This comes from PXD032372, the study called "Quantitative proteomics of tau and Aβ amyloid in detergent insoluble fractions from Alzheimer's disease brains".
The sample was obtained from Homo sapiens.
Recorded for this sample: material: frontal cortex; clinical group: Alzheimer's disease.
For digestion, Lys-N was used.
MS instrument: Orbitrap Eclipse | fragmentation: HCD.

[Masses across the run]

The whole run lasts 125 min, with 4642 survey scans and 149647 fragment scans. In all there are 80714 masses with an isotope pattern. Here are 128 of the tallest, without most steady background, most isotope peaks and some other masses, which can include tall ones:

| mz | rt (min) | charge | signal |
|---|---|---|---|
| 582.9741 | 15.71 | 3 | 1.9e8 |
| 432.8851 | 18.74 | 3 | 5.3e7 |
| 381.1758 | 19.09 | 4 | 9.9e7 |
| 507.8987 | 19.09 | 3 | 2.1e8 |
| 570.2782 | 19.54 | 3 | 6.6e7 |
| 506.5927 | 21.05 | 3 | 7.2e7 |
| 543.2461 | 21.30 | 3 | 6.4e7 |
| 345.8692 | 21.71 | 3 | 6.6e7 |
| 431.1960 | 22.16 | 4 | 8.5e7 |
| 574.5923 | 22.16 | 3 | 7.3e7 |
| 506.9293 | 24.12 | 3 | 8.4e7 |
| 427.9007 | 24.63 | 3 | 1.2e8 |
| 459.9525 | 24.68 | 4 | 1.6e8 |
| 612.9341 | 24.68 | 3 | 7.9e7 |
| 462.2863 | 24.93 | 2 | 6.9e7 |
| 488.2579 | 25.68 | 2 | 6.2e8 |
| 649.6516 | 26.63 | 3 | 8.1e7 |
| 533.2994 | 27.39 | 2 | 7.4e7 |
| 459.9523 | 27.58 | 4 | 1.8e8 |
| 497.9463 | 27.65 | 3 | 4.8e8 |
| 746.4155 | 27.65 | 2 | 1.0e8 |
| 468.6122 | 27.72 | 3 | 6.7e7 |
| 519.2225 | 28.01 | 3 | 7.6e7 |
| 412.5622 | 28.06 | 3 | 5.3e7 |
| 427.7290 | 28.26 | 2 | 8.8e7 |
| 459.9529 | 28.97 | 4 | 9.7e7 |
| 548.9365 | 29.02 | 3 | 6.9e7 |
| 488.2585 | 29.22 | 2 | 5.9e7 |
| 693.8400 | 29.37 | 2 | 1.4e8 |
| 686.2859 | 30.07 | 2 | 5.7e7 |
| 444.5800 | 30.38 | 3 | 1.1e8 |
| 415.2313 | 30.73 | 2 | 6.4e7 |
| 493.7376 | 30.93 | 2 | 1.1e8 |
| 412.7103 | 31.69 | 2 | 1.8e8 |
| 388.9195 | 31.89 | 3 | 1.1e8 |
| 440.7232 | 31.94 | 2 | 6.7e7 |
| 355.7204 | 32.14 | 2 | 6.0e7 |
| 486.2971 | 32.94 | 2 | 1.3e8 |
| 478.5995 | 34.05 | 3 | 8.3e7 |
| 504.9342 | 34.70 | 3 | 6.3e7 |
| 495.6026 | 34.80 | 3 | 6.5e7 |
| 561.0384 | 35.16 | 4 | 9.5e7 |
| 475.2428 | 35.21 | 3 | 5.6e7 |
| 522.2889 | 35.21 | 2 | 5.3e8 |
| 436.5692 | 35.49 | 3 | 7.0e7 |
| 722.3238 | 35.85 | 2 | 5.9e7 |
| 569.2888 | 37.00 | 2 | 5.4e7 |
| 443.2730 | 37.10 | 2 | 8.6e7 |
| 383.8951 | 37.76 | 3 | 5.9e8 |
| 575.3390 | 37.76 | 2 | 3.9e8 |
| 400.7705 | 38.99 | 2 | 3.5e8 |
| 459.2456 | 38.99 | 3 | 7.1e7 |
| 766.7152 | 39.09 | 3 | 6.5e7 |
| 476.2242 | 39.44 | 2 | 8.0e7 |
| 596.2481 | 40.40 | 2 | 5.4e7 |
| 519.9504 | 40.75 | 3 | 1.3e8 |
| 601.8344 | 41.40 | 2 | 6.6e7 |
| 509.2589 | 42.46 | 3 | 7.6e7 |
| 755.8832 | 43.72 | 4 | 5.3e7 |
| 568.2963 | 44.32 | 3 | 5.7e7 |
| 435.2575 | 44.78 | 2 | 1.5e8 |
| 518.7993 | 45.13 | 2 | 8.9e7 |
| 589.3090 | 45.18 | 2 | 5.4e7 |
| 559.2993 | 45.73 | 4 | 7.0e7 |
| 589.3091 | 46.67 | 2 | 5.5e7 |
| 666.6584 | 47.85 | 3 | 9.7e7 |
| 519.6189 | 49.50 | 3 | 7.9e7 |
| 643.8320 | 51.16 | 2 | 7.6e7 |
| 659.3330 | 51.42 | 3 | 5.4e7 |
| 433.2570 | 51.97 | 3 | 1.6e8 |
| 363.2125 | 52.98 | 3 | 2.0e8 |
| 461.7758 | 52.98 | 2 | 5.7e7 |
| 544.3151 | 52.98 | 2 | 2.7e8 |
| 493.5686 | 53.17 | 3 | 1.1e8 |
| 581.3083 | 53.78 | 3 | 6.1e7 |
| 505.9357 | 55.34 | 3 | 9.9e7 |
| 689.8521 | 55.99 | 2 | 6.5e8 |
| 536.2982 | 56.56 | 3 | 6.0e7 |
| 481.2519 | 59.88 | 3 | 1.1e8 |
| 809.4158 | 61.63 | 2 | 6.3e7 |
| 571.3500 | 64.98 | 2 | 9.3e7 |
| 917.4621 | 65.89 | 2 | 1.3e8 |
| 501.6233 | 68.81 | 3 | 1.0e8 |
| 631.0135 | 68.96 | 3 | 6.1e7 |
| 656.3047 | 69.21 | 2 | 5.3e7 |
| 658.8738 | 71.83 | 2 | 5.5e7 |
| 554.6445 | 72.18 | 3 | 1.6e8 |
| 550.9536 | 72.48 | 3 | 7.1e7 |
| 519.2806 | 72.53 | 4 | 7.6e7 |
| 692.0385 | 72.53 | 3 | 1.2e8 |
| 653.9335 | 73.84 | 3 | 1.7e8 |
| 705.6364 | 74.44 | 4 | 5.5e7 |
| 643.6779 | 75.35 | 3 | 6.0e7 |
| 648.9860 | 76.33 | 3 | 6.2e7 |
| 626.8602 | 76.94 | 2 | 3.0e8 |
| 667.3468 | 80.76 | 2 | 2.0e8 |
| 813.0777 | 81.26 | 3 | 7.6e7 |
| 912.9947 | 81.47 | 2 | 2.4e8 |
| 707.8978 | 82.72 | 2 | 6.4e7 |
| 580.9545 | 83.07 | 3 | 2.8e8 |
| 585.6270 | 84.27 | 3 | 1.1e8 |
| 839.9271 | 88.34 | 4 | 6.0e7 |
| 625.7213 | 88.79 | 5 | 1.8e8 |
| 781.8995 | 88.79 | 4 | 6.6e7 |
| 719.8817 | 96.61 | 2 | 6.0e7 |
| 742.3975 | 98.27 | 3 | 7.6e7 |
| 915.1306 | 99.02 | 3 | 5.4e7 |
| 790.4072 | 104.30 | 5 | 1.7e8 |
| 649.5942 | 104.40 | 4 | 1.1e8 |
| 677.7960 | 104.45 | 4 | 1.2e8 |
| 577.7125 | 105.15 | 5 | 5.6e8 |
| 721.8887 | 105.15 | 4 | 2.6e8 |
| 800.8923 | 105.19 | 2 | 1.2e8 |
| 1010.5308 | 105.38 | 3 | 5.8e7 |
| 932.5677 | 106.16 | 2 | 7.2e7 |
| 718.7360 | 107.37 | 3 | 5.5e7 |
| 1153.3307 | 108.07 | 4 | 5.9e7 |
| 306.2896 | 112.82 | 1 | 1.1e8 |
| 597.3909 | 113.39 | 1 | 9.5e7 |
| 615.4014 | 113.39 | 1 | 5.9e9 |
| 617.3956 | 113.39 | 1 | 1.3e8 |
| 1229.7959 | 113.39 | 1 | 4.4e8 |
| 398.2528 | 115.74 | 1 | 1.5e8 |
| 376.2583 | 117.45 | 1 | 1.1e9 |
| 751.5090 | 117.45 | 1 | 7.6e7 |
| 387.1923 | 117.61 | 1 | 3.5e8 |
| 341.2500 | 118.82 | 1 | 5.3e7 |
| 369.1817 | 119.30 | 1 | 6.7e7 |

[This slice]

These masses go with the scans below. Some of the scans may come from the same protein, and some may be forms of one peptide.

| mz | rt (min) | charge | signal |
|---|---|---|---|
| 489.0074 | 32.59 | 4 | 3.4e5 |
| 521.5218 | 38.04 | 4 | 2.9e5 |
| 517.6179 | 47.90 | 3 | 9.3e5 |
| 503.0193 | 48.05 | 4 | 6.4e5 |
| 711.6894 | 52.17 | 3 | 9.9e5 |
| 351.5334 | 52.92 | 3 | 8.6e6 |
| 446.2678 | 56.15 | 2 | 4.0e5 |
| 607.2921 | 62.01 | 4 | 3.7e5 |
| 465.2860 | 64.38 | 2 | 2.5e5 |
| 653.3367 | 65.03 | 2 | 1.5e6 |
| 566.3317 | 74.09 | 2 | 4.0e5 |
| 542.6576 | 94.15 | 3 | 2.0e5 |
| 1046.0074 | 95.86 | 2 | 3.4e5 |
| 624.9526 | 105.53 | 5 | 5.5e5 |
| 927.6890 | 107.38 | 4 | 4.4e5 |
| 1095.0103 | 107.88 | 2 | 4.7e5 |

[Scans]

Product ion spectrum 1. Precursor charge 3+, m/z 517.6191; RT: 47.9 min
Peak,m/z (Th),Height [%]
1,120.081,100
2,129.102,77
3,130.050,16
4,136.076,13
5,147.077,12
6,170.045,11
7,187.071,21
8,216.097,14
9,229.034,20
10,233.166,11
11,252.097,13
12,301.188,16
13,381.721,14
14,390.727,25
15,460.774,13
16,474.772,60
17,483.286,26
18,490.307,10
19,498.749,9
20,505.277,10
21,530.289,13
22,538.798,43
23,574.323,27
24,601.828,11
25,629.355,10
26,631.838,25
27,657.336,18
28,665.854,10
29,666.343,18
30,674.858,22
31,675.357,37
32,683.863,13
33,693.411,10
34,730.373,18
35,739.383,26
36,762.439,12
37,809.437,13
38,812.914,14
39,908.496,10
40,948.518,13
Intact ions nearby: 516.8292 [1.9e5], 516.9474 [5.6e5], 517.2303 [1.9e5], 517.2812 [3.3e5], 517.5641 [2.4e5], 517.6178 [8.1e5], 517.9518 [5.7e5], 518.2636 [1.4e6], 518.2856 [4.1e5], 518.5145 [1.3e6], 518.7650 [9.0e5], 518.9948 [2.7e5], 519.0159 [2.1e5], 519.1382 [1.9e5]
Candidate: KKGSEVESVKEFLA
ID confidence: fairly high, 90%
Annotation: 120.081 (imm F); 129.102 (b2++); 530.289 (b5+); 629.355 (b6+); 665.854 (b12-H2O++); 666.343 (b12-NH3++); 674.858 (b12++)

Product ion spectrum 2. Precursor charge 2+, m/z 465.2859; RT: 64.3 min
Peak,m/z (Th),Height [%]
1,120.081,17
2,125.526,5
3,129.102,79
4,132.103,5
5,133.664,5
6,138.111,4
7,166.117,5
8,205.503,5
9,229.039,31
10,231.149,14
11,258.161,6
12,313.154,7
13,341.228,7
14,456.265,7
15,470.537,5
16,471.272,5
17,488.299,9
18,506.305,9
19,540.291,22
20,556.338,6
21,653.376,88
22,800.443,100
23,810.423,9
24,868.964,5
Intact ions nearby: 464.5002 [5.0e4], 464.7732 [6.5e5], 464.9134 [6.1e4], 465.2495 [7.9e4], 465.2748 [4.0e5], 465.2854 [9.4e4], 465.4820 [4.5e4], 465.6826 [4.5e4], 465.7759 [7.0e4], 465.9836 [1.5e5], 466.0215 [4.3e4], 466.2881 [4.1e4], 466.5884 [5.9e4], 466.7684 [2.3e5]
Candidate: not identified

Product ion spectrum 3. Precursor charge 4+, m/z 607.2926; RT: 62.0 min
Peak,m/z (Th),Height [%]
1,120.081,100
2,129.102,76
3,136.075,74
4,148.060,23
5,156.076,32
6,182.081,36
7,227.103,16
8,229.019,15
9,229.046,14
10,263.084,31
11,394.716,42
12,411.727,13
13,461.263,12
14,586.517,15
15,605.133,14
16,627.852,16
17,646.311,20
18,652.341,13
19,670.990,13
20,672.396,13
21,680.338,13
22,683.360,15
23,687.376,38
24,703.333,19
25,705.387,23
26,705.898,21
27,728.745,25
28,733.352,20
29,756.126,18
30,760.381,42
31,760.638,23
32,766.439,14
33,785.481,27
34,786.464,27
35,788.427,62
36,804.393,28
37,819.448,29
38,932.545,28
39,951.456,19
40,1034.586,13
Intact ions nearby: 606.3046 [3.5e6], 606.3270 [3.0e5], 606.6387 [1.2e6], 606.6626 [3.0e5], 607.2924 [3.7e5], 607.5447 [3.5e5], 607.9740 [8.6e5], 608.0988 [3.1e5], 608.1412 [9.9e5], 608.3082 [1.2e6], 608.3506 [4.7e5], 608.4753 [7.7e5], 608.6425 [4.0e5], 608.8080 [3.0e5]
Candidate: KKFVLC(cam)PEC(cam)ENPETDLHVNP
ID confidence: low, 60%
Other possibilities: another sequence or form (low, 40%)
Annotation: 120.081 (imm F); 129.102 (b2++); 646.311 (b10++); 703.333 (b11++)

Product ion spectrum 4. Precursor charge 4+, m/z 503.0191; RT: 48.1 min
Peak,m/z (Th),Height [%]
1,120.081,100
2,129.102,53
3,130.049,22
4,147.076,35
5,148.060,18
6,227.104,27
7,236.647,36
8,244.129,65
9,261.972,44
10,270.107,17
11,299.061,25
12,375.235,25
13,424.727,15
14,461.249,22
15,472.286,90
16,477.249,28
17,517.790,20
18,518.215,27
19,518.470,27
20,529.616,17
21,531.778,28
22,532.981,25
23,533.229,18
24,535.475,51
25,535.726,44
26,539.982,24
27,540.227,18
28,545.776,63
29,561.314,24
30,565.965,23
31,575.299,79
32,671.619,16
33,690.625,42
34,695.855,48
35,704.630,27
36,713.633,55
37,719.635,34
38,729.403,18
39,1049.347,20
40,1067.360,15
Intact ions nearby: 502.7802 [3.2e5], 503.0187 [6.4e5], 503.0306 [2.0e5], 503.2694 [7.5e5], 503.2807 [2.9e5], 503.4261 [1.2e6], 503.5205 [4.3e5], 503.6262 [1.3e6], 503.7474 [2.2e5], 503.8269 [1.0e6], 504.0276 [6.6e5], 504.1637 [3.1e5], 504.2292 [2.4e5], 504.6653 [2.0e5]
Candidate: KIEREHQISPGDFPSLR
ID confidence: fairly high, 90%
Annotation: 120.081 (imm F); 236.647 (y4++); 270.107 (internal PGD); 375.235 (y3+); 461.249 (b7++); 472.286 (y4+); 517.790 (b8++); 561.314 (b9++); 695.855 (b12++)

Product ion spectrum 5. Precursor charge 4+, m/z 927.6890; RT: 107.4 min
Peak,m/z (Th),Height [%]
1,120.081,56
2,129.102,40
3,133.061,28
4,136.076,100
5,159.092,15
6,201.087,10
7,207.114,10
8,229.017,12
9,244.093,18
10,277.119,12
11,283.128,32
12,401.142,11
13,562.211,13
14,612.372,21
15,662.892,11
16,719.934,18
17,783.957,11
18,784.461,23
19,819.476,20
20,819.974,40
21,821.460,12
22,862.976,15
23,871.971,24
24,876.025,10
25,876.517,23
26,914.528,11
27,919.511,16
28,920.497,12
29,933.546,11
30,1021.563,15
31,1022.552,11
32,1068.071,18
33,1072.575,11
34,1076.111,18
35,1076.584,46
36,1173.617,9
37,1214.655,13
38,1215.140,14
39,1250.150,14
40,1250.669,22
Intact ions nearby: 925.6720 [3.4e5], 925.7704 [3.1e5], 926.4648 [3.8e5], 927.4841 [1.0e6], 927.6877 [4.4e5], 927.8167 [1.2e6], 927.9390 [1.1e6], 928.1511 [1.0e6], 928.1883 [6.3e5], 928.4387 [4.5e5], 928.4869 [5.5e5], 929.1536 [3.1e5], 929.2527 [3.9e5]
Candidate: KDSTLIMQLLRDNLTLWTSDTQGDEAEAGEGGEN
ID confidence: low, 60%
Other possibilities: another sequence or form (low, 40%)
Annotation: 133.061 (y1+); 159.092 (imm W); 244.093 (y2-H2O+); 562.211 (y6+); 821.460 (b14++); 862.976 (b15-H2O++); 871.971 (b15++); 919.511 (b16-H2O++); 1021.563 (b17++); 1215.140 (b21-NH3++)

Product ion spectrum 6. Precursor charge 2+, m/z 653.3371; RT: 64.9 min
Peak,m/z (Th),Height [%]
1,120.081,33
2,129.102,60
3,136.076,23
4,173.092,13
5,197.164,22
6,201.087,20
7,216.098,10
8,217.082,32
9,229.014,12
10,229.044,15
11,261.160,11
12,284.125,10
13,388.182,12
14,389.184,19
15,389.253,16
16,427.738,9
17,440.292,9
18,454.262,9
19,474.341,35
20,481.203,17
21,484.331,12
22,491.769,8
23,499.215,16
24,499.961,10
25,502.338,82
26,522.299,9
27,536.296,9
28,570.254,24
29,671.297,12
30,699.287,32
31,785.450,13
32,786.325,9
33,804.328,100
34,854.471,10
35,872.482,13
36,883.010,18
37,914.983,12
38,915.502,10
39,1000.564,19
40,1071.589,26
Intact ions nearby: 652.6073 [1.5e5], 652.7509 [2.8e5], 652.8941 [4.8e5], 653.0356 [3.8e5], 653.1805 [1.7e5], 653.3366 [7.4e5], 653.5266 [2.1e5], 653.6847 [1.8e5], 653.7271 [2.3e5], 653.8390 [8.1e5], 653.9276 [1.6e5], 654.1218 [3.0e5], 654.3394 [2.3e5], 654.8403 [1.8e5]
Candidate: KFLIPN(deam)ASQAES
ID confidence: fairly high, 95%
Annotation: 120.081 (imm F); 173.092 (internal AE-CO); 201.087 (internal AE); 216.098 (internal SQ); 217.082 (y2-H2O+); 261.160 (internal FL); 284.125 (internal PN(deam)A); 389.253 (b3+); 427.738 (b8-H2O++); 474.341 (a4+); 484.331 (b4-H2O+); 491.769 (b9-H2O++); 499.215 (internal PN(deam)ASQ); 502.338 (b4+); 536.296 (b10++); 570.254 (internal PN(deam)ASQA); 785.450 (b7+); 786.325 (y8-H2O+); 804.328 (y8+); 854.471 (b8-H2O+); 872.482 (b8+); 1000.564 (b9+); 1071.589 (b10+)

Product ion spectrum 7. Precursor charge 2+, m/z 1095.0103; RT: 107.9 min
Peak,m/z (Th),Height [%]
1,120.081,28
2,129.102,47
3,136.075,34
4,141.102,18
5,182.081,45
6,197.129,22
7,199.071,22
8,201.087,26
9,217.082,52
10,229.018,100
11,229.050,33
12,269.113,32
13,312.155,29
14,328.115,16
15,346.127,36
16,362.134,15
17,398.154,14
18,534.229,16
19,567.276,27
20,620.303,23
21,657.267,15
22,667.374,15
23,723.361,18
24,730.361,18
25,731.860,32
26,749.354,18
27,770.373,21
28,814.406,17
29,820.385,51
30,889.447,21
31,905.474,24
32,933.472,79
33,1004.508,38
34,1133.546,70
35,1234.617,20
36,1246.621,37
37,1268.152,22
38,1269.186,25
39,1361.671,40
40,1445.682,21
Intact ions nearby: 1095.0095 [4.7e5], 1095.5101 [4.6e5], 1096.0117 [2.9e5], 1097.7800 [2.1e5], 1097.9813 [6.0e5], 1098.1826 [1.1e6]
Candidate: KTAFD(cam)EAIAELDTLSEESY
ID confidence: low, 50%
Other possibilities: (cam)-KTAFDEAIAELDTLSEESY (very low, 5%); another sequence or form (low, 45%)
The site of the modification is ambiguous.
Annotation (first sequence): 120.081 (imm F); 136.075 (imm Y); 182.081 (y1+); 199.071 (internal DT-H2O); 201.087 (internal EA); 217.082 (internal DT); 269.113 (y2+); 328.115 (internal SEE-H2O); 346.127 (internal SEE); 398.154 (y3+); 567.276 (b10++); 620.303 (b5+); 731.860 (b13++); 749.354 (b6+); 820.385 (b7+); 905.474 (a8+); 933.472 (b8+); 1004.508 (b9+); 1133.546 (b10+); 1246.621 (b11+); 1361.671 (b12+); 1445.682 (b13-NH3+)

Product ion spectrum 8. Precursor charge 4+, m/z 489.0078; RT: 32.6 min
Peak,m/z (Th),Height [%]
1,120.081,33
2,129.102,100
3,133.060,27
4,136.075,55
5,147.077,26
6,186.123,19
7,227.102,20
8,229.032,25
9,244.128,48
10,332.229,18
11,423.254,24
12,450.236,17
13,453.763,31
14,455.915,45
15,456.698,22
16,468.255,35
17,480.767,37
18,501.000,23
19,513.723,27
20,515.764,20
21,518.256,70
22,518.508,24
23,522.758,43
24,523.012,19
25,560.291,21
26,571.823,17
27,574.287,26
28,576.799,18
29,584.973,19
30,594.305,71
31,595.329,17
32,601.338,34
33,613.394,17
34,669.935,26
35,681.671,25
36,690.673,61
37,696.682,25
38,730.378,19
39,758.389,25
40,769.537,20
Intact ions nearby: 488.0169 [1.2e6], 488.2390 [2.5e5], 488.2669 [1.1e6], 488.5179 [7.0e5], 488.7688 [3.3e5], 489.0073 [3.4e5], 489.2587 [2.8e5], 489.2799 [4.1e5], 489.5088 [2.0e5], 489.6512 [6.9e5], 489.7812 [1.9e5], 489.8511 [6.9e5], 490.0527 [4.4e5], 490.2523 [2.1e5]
Candidate: KGNM(ox)EVARIHAENAIRQ
ID confidence: fairly high, 90%
Annotation: 147.077 (y1+); 186.123 (b2+); 576.799 (b10++); 595.329 (y10-H2O++); 601.338 (y5+); 730.378 (y6+)

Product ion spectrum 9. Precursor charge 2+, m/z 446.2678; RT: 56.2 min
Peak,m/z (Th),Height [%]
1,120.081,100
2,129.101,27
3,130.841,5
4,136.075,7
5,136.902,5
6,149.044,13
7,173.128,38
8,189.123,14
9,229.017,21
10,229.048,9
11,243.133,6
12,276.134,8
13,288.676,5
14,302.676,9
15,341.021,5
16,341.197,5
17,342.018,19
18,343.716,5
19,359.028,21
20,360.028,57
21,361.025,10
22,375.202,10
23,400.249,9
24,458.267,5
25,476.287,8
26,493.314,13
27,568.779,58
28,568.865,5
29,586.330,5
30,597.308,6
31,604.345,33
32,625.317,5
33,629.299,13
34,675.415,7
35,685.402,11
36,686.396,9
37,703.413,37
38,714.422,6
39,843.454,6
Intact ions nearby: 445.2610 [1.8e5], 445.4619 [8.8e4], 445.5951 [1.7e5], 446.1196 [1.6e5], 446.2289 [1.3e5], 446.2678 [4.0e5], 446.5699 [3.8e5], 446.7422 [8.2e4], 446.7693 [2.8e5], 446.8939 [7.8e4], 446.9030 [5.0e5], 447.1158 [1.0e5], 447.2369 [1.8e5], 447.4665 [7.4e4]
Candidate: KTVFQVVA
ID confidence: low, 50%
Other possibilities: KFALGSVVA (very low, 15%); another sequence or form (very low, 35%)
More than one peptide fits the precursor and some of the fragments.
Annotation (first sequence): 120.081 (imm F); 189.123 (y2+); 302.676 (b5++); 375.202 (internal VFQ); 476.287 (b4+); 586.330 (b5-H2O+); 604.345 (b5+); 675.415 (a6+); 685.402 (b6-H2O+); 703.413 (b6+)

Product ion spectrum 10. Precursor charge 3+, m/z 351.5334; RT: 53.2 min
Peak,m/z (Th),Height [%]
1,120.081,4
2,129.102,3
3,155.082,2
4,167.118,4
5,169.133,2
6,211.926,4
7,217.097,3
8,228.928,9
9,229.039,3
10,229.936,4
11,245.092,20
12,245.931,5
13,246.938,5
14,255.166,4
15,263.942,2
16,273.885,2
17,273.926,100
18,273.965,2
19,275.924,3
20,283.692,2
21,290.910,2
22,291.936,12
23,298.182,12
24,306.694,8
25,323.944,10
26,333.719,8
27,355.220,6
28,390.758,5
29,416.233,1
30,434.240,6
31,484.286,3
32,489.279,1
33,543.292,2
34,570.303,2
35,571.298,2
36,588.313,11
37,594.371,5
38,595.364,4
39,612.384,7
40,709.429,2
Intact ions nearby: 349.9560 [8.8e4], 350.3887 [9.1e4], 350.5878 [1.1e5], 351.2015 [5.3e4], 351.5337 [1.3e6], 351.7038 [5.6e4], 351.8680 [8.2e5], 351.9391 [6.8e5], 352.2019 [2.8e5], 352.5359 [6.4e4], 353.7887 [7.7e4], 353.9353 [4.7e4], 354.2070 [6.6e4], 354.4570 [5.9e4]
Candidate: unassigned

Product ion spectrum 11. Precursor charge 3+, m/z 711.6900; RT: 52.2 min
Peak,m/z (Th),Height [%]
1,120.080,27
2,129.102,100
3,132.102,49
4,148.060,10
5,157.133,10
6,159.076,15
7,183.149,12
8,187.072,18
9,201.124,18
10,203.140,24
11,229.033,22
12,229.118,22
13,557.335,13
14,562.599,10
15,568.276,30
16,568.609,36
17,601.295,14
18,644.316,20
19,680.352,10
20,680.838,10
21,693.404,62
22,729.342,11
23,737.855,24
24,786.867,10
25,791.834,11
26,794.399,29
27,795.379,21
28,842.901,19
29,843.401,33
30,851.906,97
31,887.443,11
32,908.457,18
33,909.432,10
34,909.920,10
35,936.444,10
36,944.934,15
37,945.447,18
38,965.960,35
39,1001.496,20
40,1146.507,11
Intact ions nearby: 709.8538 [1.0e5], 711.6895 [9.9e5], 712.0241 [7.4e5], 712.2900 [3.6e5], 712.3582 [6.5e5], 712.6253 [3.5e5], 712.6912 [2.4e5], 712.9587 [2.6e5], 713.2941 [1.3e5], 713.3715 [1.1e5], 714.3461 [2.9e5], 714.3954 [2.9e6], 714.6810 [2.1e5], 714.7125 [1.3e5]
Candidate: KVETVKSDNKDDDIDIDAI
ID confidence: fairly high, 90%
Annotation: 132.102 (y1+); 159.076 (internal DA-CO); 187.072 (internal DA); 201.124 (internal TV); 203.140 (y2+); 229.118 (internal VE); 557.335 (b5+); 680.352 (b12++); 729.342 (b13-NH3++); 737.855 (b13++); 794.399 (b14++); 842.901 (b15-H2O++); 843.401 (b15-NH3++); 851.906 (b15++); 908.457 (b16++); 944.934 (y17-NH3++); 965.960 (b17++); 1001.496 (b18++)

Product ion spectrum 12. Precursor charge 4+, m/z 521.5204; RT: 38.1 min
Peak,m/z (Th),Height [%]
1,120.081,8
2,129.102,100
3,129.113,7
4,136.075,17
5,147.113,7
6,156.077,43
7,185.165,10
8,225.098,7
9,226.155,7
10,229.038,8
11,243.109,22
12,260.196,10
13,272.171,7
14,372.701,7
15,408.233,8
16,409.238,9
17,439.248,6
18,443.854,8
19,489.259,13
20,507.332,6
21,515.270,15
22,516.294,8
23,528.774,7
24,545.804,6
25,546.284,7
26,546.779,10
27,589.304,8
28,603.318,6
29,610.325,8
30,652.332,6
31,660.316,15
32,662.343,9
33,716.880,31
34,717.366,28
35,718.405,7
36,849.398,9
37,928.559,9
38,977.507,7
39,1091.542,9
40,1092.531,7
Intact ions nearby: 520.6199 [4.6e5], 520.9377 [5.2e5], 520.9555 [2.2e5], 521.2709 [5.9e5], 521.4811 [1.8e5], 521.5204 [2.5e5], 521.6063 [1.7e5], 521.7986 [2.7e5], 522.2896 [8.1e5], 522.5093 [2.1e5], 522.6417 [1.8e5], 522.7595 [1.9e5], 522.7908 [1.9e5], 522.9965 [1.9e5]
Candidate: KRGIEGTYADLC(cam)TNKDLK picked at isotope +1
ID confidence: fairly high, 90%
Annotation: 129.102 (y1-H2O+); 129.113 (imm R); 136.075 (imm Y); 147.113 (y1+); 260.196 (y2+); 546.284 (b10++); 589.304 (y10++); 718.405 (y6+); 977.507 (y17++); 1091.542 (b10+)

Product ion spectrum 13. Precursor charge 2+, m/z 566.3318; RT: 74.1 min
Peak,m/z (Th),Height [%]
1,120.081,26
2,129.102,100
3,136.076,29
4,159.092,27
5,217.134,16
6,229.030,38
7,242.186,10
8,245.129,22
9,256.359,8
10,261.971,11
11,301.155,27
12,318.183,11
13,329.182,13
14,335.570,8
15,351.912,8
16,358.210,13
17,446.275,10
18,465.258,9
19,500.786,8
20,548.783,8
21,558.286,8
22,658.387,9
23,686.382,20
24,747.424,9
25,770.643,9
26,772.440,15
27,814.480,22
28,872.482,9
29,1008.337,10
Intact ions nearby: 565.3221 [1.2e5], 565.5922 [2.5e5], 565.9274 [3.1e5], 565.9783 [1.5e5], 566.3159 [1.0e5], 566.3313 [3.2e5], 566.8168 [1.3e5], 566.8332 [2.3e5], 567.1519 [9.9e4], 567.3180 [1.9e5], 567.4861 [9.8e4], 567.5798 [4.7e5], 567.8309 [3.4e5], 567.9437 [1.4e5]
Candidate: KAEPFIKWL
ID confidence: fairly high, 95%
Annotation: 120.081 (imm F); 159.092 (imm W); 318.183 (y2+); 329.182 (b3+); 358.210 (internal PFI); 446.275 (y3+); 500.786 (b8++); 658.387 (a6+); 686.382 (b6+); 814.480 (b7+)

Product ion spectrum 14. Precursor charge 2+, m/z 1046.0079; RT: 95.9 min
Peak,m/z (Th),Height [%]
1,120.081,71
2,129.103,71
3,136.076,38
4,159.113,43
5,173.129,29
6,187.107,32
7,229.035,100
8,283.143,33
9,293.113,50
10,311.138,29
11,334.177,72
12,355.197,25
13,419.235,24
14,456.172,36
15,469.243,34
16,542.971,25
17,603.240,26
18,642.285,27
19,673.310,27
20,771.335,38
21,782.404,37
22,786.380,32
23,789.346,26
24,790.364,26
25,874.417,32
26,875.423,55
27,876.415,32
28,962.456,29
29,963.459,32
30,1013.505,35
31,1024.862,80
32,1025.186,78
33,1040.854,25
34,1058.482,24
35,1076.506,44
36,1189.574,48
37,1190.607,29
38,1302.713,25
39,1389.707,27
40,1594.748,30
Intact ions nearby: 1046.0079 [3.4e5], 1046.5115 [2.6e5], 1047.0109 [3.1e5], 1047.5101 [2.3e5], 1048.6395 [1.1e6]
Candidate: SVFYYEILNSPEKAC(cam)SLA
ID confidence: fairly high, 90%
Annotation: 120.081 (imm F); 136.076 (imm Y); 159.113 (a2+); 187.107 (b2+); 334.177 (b3+); 355.197 (internal PEK); 456.172 (internal YYE); 603.240 (internal FYYE); 642.285 (b5-H2O+); 771.335 (b6-H2O+); 789.346 (b6+); 875.423 (y8+); 962.456 (y9+); 963.459 (y9+ isotope); 1058.482 (y10-H2O+); 1076.506 (y10+); 1189.574 (y11+); 1594.748 (y14+)

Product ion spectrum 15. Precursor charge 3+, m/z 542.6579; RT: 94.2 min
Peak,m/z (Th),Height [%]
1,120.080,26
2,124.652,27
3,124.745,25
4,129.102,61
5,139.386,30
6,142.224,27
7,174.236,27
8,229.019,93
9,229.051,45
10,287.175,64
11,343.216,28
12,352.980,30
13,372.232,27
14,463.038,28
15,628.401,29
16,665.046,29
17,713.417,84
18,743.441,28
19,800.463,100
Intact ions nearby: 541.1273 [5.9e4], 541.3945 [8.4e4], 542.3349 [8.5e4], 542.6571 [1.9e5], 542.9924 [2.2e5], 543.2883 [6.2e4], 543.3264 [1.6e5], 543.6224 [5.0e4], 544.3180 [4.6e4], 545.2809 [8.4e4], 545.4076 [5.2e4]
Candidate: KKIDDLIGDLVQRL
ID confidence: fairly high, 90%
Annotation: 129.102 (b2++); 713.417 (b6+); 743.441 (y6+); 800.463 (y7+)

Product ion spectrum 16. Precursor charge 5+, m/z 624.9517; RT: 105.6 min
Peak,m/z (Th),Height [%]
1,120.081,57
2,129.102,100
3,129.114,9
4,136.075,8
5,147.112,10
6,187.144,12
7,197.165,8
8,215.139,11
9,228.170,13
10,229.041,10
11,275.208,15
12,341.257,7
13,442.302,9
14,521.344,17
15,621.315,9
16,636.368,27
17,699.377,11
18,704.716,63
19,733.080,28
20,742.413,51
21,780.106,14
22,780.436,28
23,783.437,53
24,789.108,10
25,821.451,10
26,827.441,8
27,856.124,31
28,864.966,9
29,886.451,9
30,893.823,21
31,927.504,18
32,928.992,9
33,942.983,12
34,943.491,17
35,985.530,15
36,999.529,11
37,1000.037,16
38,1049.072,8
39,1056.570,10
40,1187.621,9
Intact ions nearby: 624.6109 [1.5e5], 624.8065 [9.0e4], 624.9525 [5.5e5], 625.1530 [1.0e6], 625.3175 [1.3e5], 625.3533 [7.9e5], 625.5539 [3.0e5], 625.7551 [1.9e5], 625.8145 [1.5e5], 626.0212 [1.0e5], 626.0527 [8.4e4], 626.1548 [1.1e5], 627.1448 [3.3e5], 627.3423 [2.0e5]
Candidate: KVLTLSDDLERTIEERVNILFDFVKK
ID confidence: fairly high, 90%
Annotation: 120.081 (imm F); 129.102 (y1-H2O+); 129.114 (imm R); 147.112 (y1+); 187.144 (internal LT-CO); 215.139 (internal LT); 228.170 (b2+); 275.208 (y2+); 341.257 (b3+); 442.302 (b4+); 521.344 (y4+); 636.368 (y5+); 704.716 (b18+++); 742.413 (b19+++); 780.106 (b20+++); 780.436 (b20+++ isotope); 783.437 (y6+); 856.124 (y21+++); 893.823 (y22+++); 927.504 (y23+++); 999.529 (b17++); 1000.037 (b17++ isotope); 1056.570 (b18++)

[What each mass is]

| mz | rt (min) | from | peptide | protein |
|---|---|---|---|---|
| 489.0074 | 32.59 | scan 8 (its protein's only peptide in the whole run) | KGNM(ox)EVARIHAENAIRQ | CHMP1B (rests on one peptide) |
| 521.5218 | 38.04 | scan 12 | KRGIEGTYADLC(cam)TNKDLK picked at isotope +1 | ACSL6 |
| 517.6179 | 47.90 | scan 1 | KKGSEVESVKEFLA | PRKACB |
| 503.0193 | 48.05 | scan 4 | KIEREHQISPGDFPSLR | EHD1 |
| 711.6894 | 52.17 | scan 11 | KVETVKSDNKDDDIDIDAI | EIF5 |
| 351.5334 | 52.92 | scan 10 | not assigned | - |
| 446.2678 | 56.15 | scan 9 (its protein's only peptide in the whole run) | KTVFQVVA (uncertain) | SEMA4D, if the peptide is right (rests on one peptide) |
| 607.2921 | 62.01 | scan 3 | KKFVLC(cam)PEC(cam)ENPETDLHVNP (uncertain) | EIF5, if the peptide is right |
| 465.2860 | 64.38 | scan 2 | not assigned | - |
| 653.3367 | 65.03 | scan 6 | KFLIPN(deam)ASQAES | YWHAZ |
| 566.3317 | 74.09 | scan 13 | KAEPFIKWL | EIF5 |
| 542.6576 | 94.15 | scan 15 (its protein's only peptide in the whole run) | KKIDDLIGDLVQRL | ENPP4 (rests on one peptide) |
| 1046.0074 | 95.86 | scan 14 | SVFYYEILNSPEKAC(cam)SLA | YWHAZ (or a close relative) |
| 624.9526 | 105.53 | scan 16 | KVLTLSDDLERTIEERVNILFDFVKK | EIF5 |
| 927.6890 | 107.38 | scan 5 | KDSTLIMQLLRDNLTLWTSDTQGDEAEAGEGGEN (uncertain) | YWHAZ, if the peptide is right |
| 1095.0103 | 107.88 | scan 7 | KTAFD(cam)EAIAELDTLSEESY (only a guess) | YWHAZ, if the peptide is right |

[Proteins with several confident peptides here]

- Scans 6 and 14: 2 peptides of 14-3-3 protein zeta/delta (YWHAZ, P63104). These scans cover residues 103-114 and 175-192 of its 245 residues. 1 of the peptides could also come from a close relative. Scans 5 and 7 may belong here too.
- Scans 11, 13 and 16: 3 peptides of Eukaryotic translation initiation factor 5 (EIF5, P55010). These scans cover residues 224-249, 374-382 and 413-431 of its 431 residues. Scan 3 may belong here too.